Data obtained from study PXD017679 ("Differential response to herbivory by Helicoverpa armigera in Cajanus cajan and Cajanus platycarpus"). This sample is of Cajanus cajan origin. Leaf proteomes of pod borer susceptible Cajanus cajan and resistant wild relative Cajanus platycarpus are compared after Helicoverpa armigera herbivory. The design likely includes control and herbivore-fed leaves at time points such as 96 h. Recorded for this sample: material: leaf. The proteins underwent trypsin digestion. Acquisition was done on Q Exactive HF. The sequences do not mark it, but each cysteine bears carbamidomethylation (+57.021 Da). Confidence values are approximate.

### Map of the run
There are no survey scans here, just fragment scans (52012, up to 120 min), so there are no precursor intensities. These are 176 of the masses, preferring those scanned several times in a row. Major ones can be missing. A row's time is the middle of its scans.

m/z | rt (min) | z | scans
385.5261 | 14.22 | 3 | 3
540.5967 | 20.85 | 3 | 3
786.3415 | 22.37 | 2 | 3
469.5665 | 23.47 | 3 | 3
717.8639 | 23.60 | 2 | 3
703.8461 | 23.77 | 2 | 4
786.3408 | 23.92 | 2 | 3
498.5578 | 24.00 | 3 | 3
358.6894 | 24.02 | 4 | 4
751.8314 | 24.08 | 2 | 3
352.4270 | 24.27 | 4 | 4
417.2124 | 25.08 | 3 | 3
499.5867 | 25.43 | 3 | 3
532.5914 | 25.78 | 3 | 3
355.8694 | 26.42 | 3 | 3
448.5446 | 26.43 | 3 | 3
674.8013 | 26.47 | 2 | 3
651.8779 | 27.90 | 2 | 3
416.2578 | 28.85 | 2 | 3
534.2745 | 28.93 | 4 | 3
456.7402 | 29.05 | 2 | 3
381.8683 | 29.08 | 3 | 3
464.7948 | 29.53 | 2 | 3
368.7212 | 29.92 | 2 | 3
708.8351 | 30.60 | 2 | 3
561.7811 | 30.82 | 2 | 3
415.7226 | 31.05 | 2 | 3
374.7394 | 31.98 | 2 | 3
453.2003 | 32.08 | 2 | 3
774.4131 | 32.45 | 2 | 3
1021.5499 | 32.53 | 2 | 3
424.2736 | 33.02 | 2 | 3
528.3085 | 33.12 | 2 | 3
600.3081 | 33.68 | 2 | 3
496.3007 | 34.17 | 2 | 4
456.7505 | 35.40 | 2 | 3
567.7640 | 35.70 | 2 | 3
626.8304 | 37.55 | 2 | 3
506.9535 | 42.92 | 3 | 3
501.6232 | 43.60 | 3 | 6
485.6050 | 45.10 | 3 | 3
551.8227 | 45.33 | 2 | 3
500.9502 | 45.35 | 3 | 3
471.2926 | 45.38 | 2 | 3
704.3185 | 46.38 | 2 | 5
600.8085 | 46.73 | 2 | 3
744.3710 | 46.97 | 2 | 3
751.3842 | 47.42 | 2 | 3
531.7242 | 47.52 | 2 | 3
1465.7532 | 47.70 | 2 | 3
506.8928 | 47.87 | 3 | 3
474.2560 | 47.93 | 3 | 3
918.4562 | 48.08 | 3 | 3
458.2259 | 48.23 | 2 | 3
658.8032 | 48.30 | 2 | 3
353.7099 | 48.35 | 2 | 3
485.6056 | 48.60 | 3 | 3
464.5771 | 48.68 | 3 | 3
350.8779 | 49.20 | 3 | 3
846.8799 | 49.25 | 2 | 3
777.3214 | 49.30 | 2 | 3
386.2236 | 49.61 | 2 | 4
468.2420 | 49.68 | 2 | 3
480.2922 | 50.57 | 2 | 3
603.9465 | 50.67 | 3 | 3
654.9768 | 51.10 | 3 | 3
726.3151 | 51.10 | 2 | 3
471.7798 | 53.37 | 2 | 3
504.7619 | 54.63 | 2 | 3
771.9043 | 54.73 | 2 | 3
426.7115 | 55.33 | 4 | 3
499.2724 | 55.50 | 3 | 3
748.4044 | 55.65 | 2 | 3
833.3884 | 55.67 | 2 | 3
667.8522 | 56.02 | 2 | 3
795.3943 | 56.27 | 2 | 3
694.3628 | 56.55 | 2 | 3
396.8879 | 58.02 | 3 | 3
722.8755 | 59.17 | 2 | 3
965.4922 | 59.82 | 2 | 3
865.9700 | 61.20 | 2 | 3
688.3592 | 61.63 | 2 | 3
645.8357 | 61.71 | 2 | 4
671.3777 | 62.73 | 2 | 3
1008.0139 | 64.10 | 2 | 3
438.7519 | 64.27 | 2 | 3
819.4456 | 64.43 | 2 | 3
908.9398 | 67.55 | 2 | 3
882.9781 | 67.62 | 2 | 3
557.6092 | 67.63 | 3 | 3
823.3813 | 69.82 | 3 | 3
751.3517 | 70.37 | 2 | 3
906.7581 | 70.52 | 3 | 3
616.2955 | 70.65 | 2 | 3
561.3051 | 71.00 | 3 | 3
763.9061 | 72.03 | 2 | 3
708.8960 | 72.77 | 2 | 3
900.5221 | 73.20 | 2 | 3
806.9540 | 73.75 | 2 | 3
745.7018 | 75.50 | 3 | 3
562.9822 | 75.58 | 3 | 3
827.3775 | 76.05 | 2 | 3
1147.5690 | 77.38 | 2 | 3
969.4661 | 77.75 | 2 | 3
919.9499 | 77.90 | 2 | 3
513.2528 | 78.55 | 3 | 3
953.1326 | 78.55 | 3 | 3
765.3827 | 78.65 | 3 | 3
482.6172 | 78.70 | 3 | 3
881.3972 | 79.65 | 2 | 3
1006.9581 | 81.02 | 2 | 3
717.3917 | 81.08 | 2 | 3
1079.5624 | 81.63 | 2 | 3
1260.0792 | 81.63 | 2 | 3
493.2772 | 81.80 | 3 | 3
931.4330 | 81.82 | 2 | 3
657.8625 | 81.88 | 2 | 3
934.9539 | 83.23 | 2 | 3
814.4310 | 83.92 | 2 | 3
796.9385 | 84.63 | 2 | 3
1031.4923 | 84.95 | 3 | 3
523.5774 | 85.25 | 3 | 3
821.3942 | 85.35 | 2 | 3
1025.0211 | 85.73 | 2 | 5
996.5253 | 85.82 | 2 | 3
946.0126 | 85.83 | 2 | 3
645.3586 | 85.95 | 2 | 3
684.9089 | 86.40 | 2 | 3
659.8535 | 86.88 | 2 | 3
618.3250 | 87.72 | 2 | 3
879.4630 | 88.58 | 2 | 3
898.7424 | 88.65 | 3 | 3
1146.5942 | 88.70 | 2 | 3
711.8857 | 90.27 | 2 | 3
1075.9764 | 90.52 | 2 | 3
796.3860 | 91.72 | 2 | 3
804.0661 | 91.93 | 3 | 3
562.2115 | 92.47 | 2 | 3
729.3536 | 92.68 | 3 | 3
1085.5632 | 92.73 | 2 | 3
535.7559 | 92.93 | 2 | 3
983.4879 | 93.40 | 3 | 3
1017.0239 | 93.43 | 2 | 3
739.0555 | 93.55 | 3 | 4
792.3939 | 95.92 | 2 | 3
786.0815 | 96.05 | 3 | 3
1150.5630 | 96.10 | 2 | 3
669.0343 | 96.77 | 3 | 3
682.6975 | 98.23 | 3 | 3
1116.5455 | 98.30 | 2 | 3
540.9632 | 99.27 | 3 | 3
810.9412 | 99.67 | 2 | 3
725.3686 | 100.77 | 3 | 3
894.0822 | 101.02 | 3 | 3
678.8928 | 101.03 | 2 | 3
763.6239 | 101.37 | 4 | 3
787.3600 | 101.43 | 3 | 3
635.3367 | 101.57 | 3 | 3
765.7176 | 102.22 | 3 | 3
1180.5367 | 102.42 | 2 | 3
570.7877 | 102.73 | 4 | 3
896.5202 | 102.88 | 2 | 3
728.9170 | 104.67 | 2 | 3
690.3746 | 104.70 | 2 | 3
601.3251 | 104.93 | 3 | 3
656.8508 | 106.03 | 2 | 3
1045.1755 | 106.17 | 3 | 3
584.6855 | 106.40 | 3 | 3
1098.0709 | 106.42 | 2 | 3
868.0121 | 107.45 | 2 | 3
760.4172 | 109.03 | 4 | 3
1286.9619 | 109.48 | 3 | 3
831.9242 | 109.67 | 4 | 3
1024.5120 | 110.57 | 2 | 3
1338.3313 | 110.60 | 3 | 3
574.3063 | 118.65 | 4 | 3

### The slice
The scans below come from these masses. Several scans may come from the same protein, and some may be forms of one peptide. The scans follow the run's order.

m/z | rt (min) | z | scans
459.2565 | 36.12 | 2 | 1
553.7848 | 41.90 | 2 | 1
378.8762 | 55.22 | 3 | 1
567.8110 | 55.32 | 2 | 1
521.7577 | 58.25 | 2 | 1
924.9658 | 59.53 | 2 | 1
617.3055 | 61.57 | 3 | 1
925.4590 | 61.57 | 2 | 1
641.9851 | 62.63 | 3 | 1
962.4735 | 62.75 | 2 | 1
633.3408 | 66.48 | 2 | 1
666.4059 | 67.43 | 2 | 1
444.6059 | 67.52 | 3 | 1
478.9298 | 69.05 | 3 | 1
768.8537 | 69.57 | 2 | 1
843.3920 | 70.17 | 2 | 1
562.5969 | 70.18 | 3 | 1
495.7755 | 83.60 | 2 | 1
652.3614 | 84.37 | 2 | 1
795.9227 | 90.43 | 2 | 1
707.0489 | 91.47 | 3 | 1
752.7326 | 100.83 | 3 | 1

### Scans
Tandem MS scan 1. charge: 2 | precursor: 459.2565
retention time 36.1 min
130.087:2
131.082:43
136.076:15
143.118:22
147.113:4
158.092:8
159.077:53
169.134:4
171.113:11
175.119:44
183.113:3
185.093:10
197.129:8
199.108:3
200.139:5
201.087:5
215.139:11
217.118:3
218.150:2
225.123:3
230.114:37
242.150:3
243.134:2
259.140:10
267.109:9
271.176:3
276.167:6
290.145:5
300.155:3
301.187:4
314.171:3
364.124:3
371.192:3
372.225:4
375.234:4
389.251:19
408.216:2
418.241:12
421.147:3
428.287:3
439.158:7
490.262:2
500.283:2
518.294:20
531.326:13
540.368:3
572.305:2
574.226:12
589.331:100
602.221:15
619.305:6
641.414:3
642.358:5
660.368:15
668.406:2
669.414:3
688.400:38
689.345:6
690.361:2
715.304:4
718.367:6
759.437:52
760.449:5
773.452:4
Likeliest peptide: SAAVAEITR 0.99
From: Mitochondrial outer membrane protein porin 2 (KK1_025692, A0A151SC81)
Matched peaks:
589.331  y5
159.077  b2
759.437  y7
175.119  y1
131.082  a2
688.400  y6
230.114  b3
143.118  int(AV-28)
518.294  y4
389.251  y3
171.113  int(AV)
215.139  int(IT)
259.140  y2-17
197.129  int(IT-18)
158.092  y1-17
276.167  y2
201.087  int(AE)
372.225  y3-17
300.155  int(VAE)
225.123  int(EI-18)
371.192  int(AVAE)
314.171  int(AEI)
242.150  int(AAV)
243.134  int(EI)
500.283  y4-18
572.305  y5-17

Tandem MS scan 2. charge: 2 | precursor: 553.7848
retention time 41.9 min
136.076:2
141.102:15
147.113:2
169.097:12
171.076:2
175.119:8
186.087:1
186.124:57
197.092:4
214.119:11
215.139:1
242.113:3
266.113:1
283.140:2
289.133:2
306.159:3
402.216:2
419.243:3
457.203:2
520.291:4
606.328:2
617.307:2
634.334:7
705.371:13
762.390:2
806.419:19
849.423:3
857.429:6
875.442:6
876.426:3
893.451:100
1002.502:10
Likeliest peptide: NVSTANTLMR 0.99
From: aldehyde dehydrogenase (NAD(+)) (KK1_002531, A0A151SN82)
Matched peaks:
893.451  y8
186.124  a2
806.419  y7
705.371  y6
214.119  b2
175.119  y1
634.334  y5
875.442  y8-18
197.092  b2-17
520.291  y4
306.159  y2
419.243  y3
876.426  y8-17
289.133  y2-17
617.307  y5-17
283.140  b3-18
402.216  y3-17
215.139  int(TL)
186.087  int(AN)

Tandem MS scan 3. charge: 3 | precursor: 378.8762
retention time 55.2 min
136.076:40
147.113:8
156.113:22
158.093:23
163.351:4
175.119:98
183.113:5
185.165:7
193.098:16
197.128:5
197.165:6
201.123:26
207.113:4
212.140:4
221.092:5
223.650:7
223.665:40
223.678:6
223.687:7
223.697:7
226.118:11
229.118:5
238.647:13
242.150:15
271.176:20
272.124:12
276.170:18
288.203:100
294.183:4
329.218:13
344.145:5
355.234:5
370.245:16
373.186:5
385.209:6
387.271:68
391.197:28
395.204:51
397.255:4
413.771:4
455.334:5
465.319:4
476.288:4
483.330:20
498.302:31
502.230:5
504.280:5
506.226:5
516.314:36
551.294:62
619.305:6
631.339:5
Likeliest peptide: FKDIDEVIR 0.99
From: aldehyde dehydrogenase (NAD(+)) (KK1_002531, A0A151SN82)
Matched peaks:
288.203  y2
175.119  y1
387.271  y3
516.314  y4
498.302  y4-18
391.197  b3
201.123  int(DI-28)
158.093  y1-17
271.176  y2-17
276.170  b2
370.245  y3-17
619.305  b5
631.339  y5
504.280  b4
373.186  b3-18
229.118  int(DI)
344.145  int(DID)
476.288  a4

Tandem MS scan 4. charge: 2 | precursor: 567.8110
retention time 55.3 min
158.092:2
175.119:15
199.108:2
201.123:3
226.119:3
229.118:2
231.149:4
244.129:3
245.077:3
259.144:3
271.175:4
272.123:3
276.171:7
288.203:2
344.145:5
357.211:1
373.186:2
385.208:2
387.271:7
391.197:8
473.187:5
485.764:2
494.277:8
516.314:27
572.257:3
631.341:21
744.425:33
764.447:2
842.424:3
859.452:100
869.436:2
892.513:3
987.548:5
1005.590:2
Same neutral mass as scan 3, at another charge and at about the same time. Shared peaks include scan 3's b2, b3, y1, y2, y3, y4 and y5.
Likeliest peptide: FKDIDEVIR 0.99
From: aldehyde dehydrogenase (NAD(+)) (KK1_002531, A0A151SN82)
Matched peaks:
859.452  y7
744.425  y6
516.314  y4
631.341  y5
175.119  y1
494.277  y8(2+)
391.197  b3
387.271  y3
276.171  b2
344.145  int(DID)
987.548  y8
473.187  int(DIDE)
271.175  y2-17
245.077  int(DE)
842.424  y7-17
259.144  b2-17
201.123  int(DI-28)
244.129  b4-17(2+)
229.118  int(DI)
288.203  y2
485.764  y8-17(2+)
158.092  y1-17
373.186  b3-18
357.211  int(KDI)

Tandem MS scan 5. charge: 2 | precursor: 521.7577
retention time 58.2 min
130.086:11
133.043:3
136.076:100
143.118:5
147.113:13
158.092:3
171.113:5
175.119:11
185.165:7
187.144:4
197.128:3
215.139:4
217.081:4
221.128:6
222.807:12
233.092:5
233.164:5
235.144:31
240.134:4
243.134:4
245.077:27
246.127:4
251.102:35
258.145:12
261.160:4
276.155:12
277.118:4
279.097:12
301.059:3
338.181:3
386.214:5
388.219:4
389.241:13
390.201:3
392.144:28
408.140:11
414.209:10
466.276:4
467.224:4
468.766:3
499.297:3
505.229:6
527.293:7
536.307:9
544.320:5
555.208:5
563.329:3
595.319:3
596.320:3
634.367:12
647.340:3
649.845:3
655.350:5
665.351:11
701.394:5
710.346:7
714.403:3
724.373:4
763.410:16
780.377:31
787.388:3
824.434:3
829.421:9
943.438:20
Likeliest peptide: VYDEFLEK 0.50 or VYDEFIEK 0.50
From: aldehyde dehydrogenase (NAD(+)) (KK1_002531, A0A151SN82)
Matched peaks (best match):
136.076  Imm-Y
251.102  int(YD-28)
780.377  y6
235.144  a2
392.144  int(DEF)
245.077  int(DE)
943.438  y7
389.241  y3
147.113  y1
279.097  int(YD)
276.155  y2
258.145  y2-18
408.140  int(YDE)
130.086  y1-17
665.351  y5
536.307  y4
505.229  int(DEFL)
555.208  int(YDEF)
233.164  int(FL-28)
261.160  int(FL)
243.134  int(LE)
277.118  int(EF)
217.081  int(DE-28)
215.139  int(LE-28)
390.201  int(EFL)
647.340  y5-18

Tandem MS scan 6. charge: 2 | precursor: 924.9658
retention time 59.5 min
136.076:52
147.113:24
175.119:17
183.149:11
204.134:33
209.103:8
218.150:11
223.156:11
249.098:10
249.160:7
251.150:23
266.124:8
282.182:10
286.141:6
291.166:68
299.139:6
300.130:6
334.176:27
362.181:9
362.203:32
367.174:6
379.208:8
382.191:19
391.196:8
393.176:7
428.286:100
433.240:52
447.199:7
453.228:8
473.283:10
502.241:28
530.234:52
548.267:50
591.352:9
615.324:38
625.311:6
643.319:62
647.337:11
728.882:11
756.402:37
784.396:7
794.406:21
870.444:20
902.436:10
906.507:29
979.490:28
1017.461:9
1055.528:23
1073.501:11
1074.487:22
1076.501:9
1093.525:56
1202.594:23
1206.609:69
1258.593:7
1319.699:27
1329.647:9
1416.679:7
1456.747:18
Likeliest peptide: YTQHLINGQFVDAASGK 0.99
From: aldehyde dehydrogenase (NAD(+)) (KK1_002531, A0A151SN82)
Matched peaks:
1206.609  y12
291.166  y3
643.319  b5
1093.525  y11
530.234  b4
136.076  Imm-Y
433.240  y5
548.267  y6
615.324  a5
756.402  b6
204.134  y2
362.203  y4
979.490  y10
502.241  a4
1319.699  y13
147.113  y1
1202.594  b10
251.150  int(HL)
1055.528  b9
794.406  y8
870.444  b7
1456.747  y14
728.882  y14(2+)
647.337  y7
223.156  int(HL-28)
1076.501  y11-17
379.208  int(QHL)
266.124  int(QH)
447.199  int(NGQF)
784.396  y15-17(2+)
393.176  b3
1416.679  b12
300.130  int(NGQ)
625.311  b5-18
367.174  int(TQH)
286.141  int(VDA)

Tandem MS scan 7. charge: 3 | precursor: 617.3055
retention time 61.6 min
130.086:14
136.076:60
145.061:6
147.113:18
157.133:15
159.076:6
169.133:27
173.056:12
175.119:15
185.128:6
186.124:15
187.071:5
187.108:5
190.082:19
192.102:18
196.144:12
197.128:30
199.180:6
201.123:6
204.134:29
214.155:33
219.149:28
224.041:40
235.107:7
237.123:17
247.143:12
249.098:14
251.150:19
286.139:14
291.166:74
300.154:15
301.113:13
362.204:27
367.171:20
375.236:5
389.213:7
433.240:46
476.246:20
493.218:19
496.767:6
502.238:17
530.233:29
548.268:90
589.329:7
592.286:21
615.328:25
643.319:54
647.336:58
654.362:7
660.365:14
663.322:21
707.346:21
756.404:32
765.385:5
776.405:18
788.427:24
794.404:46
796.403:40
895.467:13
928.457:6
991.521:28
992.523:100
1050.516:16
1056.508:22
Against scan 6, this peptide measures about 0.98 Da heavier. Shared peaks include scan 6's y1, y2, y3, y4, y5, y6, y7 and y8. Shifted by that mass: that scan's b9 to 1056.508.
Likeliest peptide: YTQHLIN(deam)GQFVDAASGK 0.95
From: aldehyde dehydrogenase (NAD(+)) (KK1_002531, A0A151SN82)
Matched peaks:
548.268  y6
291.166  y3
136.076  Imm-Y
647.336  y7
643.319  b5
794.404  y8
433.240  y5
756.404  b6
530.233  b4
204.134  y2
219.149  int(FV-28)
362.204  y4
615.328  a5
1056.508  b9
367.171  int(TQH)
251.150  int(HL)
147.113  y1
502.238  a4
237.123  a2
186.124  y2-18
130.086  y1-17
286.139  int(IN(deam)G)
301.113  int(N(deam)GQ)
173.056  int(N(deam)G)
247.143  int(FV)
145.061  int(SG)
928.457  b8
159.076  int(AS)
187.071  int(DA)
187.108  y2-17

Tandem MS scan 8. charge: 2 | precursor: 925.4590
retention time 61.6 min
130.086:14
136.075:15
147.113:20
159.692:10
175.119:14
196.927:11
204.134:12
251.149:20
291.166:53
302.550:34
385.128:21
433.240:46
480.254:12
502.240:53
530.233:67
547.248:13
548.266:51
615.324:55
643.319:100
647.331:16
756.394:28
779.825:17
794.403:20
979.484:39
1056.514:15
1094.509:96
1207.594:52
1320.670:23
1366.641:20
Same neutral mass as scan 7, in a different charge state and at about the same time. Shared peaks include scan 7's b9, y1, y2, y3, y5, y6, y7 and y8.
Likeliest peptide: YTQHLIN(deam)GQFVDAASGK 0.99
From: aldehyde dehydrogenase (NAD(+)) (KK1_002531, A0A151SN82)
Matched peaks:
643.319  b5
1094.509  y11
530.233  b4
615.324  a5
502.240  a4
291.166  y3
1207.594  y12
548.266  y6
433.240  y5
979.484  y10
1320.670  y13
147.113  y1
251.149  int(HL)
794.403  y8
647.331  y7
136.075  Imm-Y
1056.514  b9
130.086  y1-17
204.134  y2
480.254  int(TQHL)

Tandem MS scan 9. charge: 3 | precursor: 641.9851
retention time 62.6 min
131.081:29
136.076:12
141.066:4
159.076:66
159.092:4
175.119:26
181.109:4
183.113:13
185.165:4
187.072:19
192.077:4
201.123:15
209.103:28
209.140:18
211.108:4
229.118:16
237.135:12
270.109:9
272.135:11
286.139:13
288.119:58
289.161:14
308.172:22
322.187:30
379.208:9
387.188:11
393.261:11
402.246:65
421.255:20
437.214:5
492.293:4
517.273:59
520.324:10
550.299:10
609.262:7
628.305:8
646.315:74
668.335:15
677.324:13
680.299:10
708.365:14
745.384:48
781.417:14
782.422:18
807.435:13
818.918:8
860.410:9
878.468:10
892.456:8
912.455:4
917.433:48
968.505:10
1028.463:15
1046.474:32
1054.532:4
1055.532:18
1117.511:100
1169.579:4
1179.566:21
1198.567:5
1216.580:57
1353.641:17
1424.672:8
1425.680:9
Likeliest peptide: TGEVIAHVAEGDVEDINR 0.99
From: aldehyde dehydrogenase (NAD(+)) (KK1_002531, A0A151SN82)
Matched peaks:
1117.511  y10
646.315  y5
159.076  b2
402.246  y3
517.273  y4
288.119  b3
1216.580  y11
745.384  y6
917.433  y8
1046.474  y9
322.187  int(IAH)
131.081  a2
209.103  int(AH)
175.119  y1
308.172  int(AHV)
1179.566  b12
421.255  int(VIAH)
187.072  int(GE)
209.140  int(HV-28)
1353.641  y12
229.118  int(EV)
1028.463  y9-18
201.123  int(EV-28)
289.161  y2
708.365  b7
677.324  y12(2+)
286.139  int(GEV)
807.435  b8
237.135  int(HV)
272.135  y2-17
387.188  b4
878.468  b9
1425.680  y13+i
379.208  int(AHVA)
270.109  b3-18
860.410  y7
1424.672  y13
818.918  y15(2+)
628.305  y5-18
437.214  int(HVAE)
1198.567  y11-18
181.109  int(AH-28)
211.108  int(EV-18)
141.066  b2-18

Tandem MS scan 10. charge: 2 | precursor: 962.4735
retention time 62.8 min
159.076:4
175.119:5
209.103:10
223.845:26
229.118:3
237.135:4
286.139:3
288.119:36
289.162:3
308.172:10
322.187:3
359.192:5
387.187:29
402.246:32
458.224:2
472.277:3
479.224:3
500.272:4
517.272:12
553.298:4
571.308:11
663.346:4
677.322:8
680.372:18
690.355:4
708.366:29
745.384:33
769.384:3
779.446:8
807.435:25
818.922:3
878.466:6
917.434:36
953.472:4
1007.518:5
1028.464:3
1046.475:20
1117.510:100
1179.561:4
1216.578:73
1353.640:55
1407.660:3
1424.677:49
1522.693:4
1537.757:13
The same neutral mass as scan 9, in a different charge state and at about the same time. Shared peaks include scan 9's y8, y9, y10, y11, y12, y12(2+), y13 and y15(2+).
Likeliest peptide: TGEVIAHVAEGDVEDINR 0.99
From: aldehyde dehydrogenase (NAD(+)) (KK1_002531, A0A151SN82)
Matched peaks:
1117.510  y10
1216.578  y11
1353.640  y12
1424.677  y13
917.434  y8
288.119  b3
745.384  y6
402.246  y3
387.187  b4
708.366  b7
807.435  b8
1046.475  y9
680.372  a7
1537.757  y14
517.272  y4
571.308  b6
209.103  int(AH)
308.172  int(AHV)
779.446  a8
677.322  y12(2+)
878.466  b9
359.192  a4
1007.518  b10
175.119  y1
237.135  int(HV)
953.472  precursor-18(2+)
1179.561  b12
690.355  b7-18
1522.693  b15
500.272  b5
553.298  b6-18
159.076  b2
322.187  int(IAH)
289.162  y2
286.139  int(GEV)
769.384  y14(2+)
472.277  a5
229.118  int(EV)
1028.464  y9-18
818.922  y15(2+)

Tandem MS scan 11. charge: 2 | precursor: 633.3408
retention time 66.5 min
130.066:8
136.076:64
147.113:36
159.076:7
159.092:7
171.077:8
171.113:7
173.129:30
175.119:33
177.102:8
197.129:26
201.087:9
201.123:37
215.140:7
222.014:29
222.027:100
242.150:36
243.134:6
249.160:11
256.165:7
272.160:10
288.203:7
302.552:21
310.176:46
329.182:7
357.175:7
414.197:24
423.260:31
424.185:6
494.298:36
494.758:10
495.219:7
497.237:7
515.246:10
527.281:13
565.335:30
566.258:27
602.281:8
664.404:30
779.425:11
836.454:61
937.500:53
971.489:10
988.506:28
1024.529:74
Likeliest peptide: GALSTGDVAALYK 0.99
From: Mitochondrial outer membrane protein porin 2 (KK1_025692, A0A151SC81)
Matched peaks:
1024.529  y10
136.076  Imm-Y
836.454  y8
937.500  y9
310.176  y2
201.123  int(LS)
147.113  y1
494.298  y4
242.150  b3
423.260  y3
565.335  y5
173.129  int(LS-28)
664.404  y6
779.425  y7
272.160  int(ALS)
602.281  b7
171.113  int(VA)
159.076  int(TG)
329.182  b4
357.175  int(DVAA)
256.165  int(AAL)

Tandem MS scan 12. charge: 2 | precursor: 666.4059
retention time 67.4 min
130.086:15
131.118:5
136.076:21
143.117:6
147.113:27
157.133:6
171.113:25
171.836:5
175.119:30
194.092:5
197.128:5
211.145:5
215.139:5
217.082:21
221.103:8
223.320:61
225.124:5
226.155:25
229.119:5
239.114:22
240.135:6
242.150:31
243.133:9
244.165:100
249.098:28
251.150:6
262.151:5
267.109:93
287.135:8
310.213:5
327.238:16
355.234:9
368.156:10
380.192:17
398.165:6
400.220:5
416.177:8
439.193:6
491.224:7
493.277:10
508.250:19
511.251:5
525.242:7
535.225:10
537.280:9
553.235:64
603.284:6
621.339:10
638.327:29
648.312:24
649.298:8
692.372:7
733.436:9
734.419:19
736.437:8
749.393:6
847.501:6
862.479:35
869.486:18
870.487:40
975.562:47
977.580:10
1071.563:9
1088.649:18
Likeliest peptide: LGALLQHEIIPK 0.99
From: Mitochondrial outer membrane protein porin 2 (KK1_025692, A0A151SC81)
Matched peaks:
244.165  y2
975.562  b9
862.479  b8
242.150  b3
147.113  y1
226.155  y2-18
171.113  b2
508.250  int(LQHE)
1088.649  b10
380.192  int(HEI)
327.238  a4
130.086  y1-17
493.277  int(HEII)
977.580  y8
733.436  b7
355.234  b4
736.437  y6
143.117  a2

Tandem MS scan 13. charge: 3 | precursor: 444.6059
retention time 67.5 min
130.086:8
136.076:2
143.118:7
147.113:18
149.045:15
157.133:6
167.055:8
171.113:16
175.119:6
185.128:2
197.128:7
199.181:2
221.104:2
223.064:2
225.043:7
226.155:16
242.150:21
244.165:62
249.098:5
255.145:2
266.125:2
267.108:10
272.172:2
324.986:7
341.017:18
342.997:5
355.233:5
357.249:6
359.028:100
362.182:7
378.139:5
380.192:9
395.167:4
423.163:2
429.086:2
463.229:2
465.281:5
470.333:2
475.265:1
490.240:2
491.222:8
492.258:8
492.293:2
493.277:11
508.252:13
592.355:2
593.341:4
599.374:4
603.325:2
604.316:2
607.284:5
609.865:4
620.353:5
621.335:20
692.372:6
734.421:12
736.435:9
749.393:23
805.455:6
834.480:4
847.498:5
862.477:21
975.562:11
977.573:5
The same neutral mass as scan 12, in a different charge state and at about the same time. Recurring here: scan 12's b3, b4, b8, b9, y1, y2, y6 and y8.
Likeliest peptide: LGALLQHEIIPK 0.99
From: Mitochondrial outer membrane protein porin 2 (KK1_025692, A0A151SC81)
Matched peaks:
244.165  y2
242.150  b3
862.477  b8
147.113  y1
226.155  y2-18
171.113  b2
508.252  int(LQHE)
975.562  b9
493.277  int(HEII)
380.192  int(HEI)
736.435  y6
130.086  y1-17
143.118  a2
362.182  int(HEI-18)
357.249  y3
977.573  y8
355.233  b4
834.480  a8
599.374  y5
609.865  y11(2+)
395.167  int(QHE)
470.333  y4
492.293  int(LLQH)

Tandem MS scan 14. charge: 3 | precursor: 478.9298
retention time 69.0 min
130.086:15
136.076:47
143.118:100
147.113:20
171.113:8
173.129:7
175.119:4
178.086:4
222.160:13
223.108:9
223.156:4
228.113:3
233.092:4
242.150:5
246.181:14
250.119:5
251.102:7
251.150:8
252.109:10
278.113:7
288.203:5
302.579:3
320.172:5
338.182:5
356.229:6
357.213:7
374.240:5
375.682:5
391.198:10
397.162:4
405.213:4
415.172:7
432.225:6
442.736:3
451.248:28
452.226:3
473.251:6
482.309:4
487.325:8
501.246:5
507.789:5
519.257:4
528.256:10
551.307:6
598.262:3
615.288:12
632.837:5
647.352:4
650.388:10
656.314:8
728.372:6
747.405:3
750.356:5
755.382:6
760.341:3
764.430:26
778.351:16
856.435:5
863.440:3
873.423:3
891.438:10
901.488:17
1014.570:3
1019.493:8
Likeliest peptide: GIYSLHNYLQVK 0.99
From: aldehyde dehydrogenase (NAD(+)) (KK1_002531, A0A151SN82)
Matched peaks:
143.118  a2
136.076  Imm-Y
451.248  y7(2+)
764.430  y6
147.113  y1
901.488  y7
130.086  y1-17
246.181  y2
650.388  y5
252.109  int(HN)
391.198  int(NYL)
528.256  int(LHNY)
223.108  int(YS-28)
171.113  b2
487.325  y4
251.150  int(LH)
357.213  y3-17
278.113  int(NY)
415.172  int(HNY)
251.102  int(YS)
356.229  y3-18
473.251  precursor-17(3+)
551.307  y9(2+)
632.837  y10(2+)
242.150  int(LQ)
507.789  y8(2+)
320.172  int(SLH-18)
338.182  int(SLH)
501.246  int(YSLH)
374.240  y3
250.119  int(NY-28)
233.092  int(YS-18)
223.156  int(LH-28)
405.213  int(YLQ)
519.257  int(NYLQ)
1014.570  y8
452.226  int(SLHN)
442.736  y7-17(2+)
747.405  y6-17

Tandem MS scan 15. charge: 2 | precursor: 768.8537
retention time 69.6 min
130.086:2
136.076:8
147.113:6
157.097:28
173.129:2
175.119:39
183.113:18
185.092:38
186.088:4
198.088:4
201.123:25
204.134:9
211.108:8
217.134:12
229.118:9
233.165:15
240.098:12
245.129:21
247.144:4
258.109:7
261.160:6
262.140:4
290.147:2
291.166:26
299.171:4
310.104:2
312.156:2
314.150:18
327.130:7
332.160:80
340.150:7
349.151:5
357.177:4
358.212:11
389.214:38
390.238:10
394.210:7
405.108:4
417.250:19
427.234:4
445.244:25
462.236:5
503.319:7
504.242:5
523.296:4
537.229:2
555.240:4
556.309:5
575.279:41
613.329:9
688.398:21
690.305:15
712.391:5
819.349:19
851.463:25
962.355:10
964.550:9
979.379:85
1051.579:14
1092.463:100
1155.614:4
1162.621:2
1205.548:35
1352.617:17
Likeliest peptide: SPFIICEDADVDR 0.99
From: aldehyde dehydrogenase (NAD(+)) (KK1_002531, A0A151SN82)
Matched peaks:
1092.463  y9
979.379  y8
332.160  b3
575.279  y5
175.119  y1
185.092  b2
389.214  y3
1205.548  y10
157.097  a2
445.244  b4
245.129  int(PF)
819.349  y7
417.250  a4
314.150  b3-18
1352.617  y11
690.305  y6
233.165  int(FI-28)
217.134  int(PF-28)
358.212  int(PFI)
962.355  y8-17
261.160  int(FI)
504.242  y4
405.108  int(CED)
427.234  b4-18
290.147  y2
Probably co-isolated: EVEQSLYGQLVSGK (2+, m/z 768.90): y1 147.113, y2 204.134, b2 229.118, y3 291.166, y4 390.238, y5 503.319, y7 688.398, y8 851.463, y9 964.550, y10 1051.579

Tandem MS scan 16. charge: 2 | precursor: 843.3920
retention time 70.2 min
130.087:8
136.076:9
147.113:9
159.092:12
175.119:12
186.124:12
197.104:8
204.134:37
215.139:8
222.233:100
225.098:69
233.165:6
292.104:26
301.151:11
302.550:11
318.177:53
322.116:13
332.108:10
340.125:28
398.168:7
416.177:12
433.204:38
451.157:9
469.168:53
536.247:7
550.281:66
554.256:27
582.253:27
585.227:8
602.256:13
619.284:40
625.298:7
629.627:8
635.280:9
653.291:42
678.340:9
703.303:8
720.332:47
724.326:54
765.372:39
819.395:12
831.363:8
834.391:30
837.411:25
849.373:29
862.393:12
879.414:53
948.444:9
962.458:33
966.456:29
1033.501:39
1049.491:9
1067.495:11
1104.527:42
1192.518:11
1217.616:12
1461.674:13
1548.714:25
Likeliest peptide: HSDELAALETWDNGK 0.99
From: aldehyde dehydrogenase (NAD(+)) (KK1_002531, A0A151SN82)
Matched peaks:
225.098  b2
724.326  b7
469.168  b4
318.177  y3
720.332  y6
653.291  b6
1104.527  y10
619.284  y5
1033.501  y9
433.204  y4
204.134  y2
962.458  y8
834.391  precursor-18(2+)
966.456  b9
849.373  y7
340.125  b3
582.253  b5
554.256  a5
837.411  b8
1548.714  y14
602.256  y5-17
1461.674  y13
322.116  b3-18
186.124  y2-18
1217.616  y11
159.092  Imm-W
819.395  b8-18
416.177  y4-17
1067.495  b10
301.151  y3-17
332.108  int(SDE)
451.157  b4-18
1049.491  b10-18
635.280  b6-18
147.113  y1
948.444  b9-18
703.303  y6-17
130.087  y1-17
197.104  a2
831.363  y7-18
625.298  a6

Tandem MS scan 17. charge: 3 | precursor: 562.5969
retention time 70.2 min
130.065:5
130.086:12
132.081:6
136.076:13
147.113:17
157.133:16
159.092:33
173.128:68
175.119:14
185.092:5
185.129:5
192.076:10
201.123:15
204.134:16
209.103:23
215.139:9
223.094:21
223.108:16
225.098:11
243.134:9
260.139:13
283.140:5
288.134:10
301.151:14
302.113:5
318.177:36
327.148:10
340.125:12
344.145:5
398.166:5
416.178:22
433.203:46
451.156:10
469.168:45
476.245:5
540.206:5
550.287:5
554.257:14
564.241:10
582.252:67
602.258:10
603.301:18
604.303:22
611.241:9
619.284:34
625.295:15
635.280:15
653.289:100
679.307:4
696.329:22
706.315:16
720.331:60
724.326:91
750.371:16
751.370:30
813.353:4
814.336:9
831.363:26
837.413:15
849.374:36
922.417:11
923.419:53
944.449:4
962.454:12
The same neutral mass as scan 16, in a different charge state and at about the same time. Recurring here: scan 16's y1, y2, y3, y4, y5, y6, y7 and y8.
Likeliest peptide: HSDELAALETWDNGK 0.99
From: aldehyde dehydrogenase (NAD(+)) (KK1_002531, A0A151SN82)
Matched peaks:
653.289  b6
724.326  b7
582.252  b5
720.331  y6
433.203  y4
469.168  b4
849.374  y7
318.177  y3
619.284  y5
159.092  Imm-W
831.363  y7-18
416.178  y4-17
696.329  a7
147.113  y1
157.133  int(LA-28)
706.315  b7-18
204.134  y2
837.413  b8
625.295  a6
635.280  b6-18
554.257  a5
301.151  y3-17
260.139  int(TW-28)
962.454  y8
340.125  b3
130.086  y1-17
225.098  b2
564.241  b5-18
327.148  b6(2+)
602.258  y5-17
451.156  b4-18
288.134  int(TW)
215.139  int(EL-28)
243.134  int(EL)
302.113  int(WD)
185.129  int(LA)
944.449  y8-18

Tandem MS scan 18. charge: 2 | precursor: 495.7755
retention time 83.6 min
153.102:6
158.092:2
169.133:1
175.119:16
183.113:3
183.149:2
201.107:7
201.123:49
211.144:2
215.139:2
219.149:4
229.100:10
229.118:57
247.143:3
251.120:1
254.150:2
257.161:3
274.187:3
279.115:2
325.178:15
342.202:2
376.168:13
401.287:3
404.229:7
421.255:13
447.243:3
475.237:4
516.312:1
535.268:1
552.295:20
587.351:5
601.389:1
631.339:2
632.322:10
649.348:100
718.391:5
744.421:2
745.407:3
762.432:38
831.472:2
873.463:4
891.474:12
Likeliest peptide: VELPMFVR 0.99
From: aldehyde dehydrogenase (NAD(+)) (KK1_002531, A0A151SN82)
Matched peaks:
649.348  y5
229.118  b2
201.123  a2
762.432  y6
552.295  y4
175.119  y1
325.178  y5(2+)
421.255  y3
376.168  int(PMF)
891.474  y7
229.100  int(PM)
632.322  y5-17
201.107  int(PM-28)
404.229  y3-17
475.237  int(PMFV)
219.149  int(FV-28)
873.463  y7-18
257.161  y2-17
745.407  y6-17
247.143  int(FV)
274.187  y2
158.092  y1-17
211.144  int(LP)
183.149  int(LP-28)
279.115  int(MF)
342.202  b3
535.268  y4-17
251.120  int(MF-28)

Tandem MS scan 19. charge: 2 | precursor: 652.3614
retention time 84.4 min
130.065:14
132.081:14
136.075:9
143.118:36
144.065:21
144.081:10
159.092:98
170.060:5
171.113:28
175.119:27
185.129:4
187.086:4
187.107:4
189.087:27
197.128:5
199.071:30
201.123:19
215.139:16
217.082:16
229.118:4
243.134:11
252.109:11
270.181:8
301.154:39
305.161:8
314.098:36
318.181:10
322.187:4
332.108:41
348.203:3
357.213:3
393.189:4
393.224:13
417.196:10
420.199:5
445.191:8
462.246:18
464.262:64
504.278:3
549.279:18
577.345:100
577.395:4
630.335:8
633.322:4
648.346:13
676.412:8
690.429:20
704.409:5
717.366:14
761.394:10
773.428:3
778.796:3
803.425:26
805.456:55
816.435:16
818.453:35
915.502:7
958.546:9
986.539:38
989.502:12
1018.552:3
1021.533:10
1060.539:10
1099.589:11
Likeliest peptide: AVVSPLHNPAWL 0.99
From: aldehyde dehydrogenase (NAD(+)) (KK1_002531, A0A151SN82)
Matched peaks:
159.092  Imm-W
986.539  b10
143.118  a2
818.453  b8
171.113  b2
462.246  int(PLHN)
318.181  y2
958.546  a10
630.335  int(PLHNPA)
270.181  b3
676.412  a7
915.502  b9
704.409  b7
420.199  int(HNPA)
348.203  int(PLH)
357.213  b4

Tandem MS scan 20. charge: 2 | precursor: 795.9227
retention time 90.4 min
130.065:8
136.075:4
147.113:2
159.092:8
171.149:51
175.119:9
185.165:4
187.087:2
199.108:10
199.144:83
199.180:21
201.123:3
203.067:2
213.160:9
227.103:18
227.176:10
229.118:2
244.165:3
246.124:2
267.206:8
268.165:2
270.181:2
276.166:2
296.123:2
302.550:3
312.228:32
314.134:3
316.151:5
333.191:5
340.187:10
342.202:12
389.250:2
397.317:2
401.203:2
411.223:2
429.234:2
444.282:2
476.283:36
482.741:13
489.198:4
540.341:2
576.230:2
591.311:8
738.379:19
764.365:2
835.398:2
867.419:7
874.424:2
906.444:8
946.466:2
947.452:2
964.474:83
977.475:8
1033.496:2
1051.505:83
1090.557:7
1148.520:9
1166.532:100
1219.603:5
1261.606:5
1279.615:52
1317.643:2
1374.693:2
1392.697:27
Likeliest peptide: unassigned

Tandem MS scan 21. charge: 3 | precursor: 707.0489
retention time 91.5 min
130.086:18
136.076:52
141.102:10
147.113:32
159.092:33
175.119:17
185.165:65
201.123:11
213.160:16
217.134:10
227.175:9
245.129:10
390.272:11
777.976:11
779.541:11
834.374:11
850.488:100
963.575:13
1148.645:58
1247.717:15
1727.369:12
Likeliest peptide: not identified

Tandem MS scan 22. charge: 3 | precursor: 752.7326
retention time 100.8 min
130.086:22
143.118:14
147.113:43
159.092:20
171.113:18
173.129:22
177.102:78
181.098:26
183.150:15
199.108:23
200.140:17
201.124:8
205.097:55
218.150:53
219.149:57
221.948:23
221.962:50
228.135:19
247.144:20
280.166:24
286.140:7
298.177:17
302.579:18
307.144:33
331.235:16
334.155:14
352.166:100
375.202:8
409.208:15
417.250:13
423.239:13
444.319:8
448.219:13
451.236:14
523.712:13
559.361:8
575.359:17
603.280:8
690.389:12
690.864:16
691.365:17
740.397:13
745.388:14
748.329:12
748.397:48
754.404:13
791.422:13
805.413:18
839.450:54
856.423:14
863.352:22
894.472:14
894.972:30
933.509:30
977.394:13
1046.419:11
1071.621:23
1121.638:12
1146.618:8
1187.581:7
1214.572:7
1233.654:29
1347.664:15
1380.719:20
Likeliest peptide: GFFVQPTVFSNVKDDMLIAK 0.99
From: aldehyde dehydrogenase (NAD(+)) (KK1_002531, A0A151SN82)
Matched peaks:
352.166  b3
177.102  a2
219.149  int(FV-28)
205.097  b2
839.450  y15(2+)
218.150  y2
147.113  y1
894.972  y16-17(2+)
933.509  y8
1233.654  y11
181.098  int(PT-18)
280.166  int(PTV-18)
199.108  int(PT)
130.086  y1-17
247.144  int(FV)
1380.719  y12
228.135  int(VQ)
805.413  y7
171.113  int(PT-28)
575.359  y5
691.365  y12(2+)+i
298.177  int(PTV)
200.140  y2-18
690.864  y12(2+)
331.235  y3
334.155  b3-18
451.236  b4
894.472  y16-18(2+)
423.239  a4
448.219  int(VFSN)
740.397  y13(2+)
690.389  y6
1146.618  y10
444.319  y4
375.202  int(FVQ)
201.124  y2-17

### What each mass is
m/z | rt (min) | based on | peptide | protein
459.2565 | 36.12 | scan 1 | SAAVAEITR | Mitochondrial outer membrane protein porin 2 (A0A151SC81)
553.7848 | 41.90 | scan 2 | NVSTANTLMR | aldehyde dehydrogenase (NAD(+)) (A0A151SN82)
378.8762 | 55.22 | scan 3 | FKDIDEVIR | aldehyde dehydrogenase (NAD(+)) (A0A151SN82)
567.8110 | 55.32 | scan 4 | FKDIDEVIR | aldehyde dehydrogenase (NAD(+)) (A0A151SN82)
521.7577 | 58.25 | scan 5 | VYDEFLEK (I or L uncertain) | aldehyde dehydrogenase (NAD(+)) (A0A151SN82)
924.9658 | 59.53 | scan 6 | YTQHLINGQFVDAASGK | aldehyde dehydrogenase (NAD(+)) (A0A151SN82)
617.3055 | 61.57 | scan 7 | YTQHLIN(deam)GQFVDAASGK | aldehyde dehydrogenase (NAD(+)) (A0A151SN82)
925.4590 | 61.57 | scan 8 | YTQHLIN(deam)GQFVDAASGK | aldehyde dehydrogenase (NAD(+)) (A0A151SN82)
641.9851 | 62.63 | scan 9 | TGEVIAHVAEGDVEDINR | aldehyde dehydrogenase (NAD(+)) (A0A151SN82)
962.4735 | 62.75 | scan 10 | TGEVIAHVAEGDVEDINR | aldehyde dehydrogenase (NAD(+)) (A0A151SN82)
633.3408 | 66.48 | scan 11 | GALSTGDVAALYK | Mitochondrial outer membrane protein porin 2 (A0A151SC81)
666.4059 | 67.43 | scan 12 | LGALLQHEIIPK | Mitochondrial outer membrane protein porin 2 (A0A151SC81)
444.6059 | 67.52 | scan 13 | LGALLQHEIIPK | Mitochondrial outer membrane protein porin 2 (A0A151SC81)
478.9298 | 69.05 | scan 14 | GIYSLHNYLQVK | aldehyde dehydrogenase (NAD(+)) (A0A151SN82)
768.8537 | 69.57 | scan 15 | SPFIICEDADVDR | aldehyde dehydrogenase (NAD(+)) (A0A151SN82)
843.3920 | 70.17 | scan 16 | HSDELAALETWDNGK | aldehyde dehydrogenase (NAD(+)) (A0A151SN82)
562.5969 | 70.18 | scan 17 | HSDELAALETWDNGK | aldehyde dehydrogenase (NAD(+)) (A0A151SN82)
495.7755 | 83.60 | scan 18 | VELPMFVR | aldehyde dehydrogenase (NAD(+)) (A0A151SN82)
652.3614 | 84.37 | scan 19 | AVVSPLHNPAWL | aldehyde dehydrogenase (NAD(+)) (A0A151SN82)
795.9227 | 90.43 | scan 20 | no label | -
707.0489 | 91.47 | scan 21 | no label | -
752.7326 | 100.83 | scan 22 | GFFVQPTVFSNVKDDMLIAK | aldehyde dehydrogenase (NAD(+)) (A0A151SN82)

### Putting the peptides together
- Scans 1, 11, 12 and 13: 3 peptides of Mitochondrial outer membrane protein porin 2 (KK1_025692, A0A151SC81). These scans cover residues 49-61, 197-205 and 238-249 of its 277 residues.
- Scans 2, 3, 4, 5, 6, 7, 8, 9, 10, 14, 15, 16, 17, 18, 19 and 22: 11 peptides of aldehyde dehydrogenase (NAD(+)) (KK1_002531, A0A151SN82). These scans cover residues 57-73, 82-99, 135-149, 157-164, 310-322, 351-358, 415-434, 447-455, 472-481 and 515-538 of its 538 residues.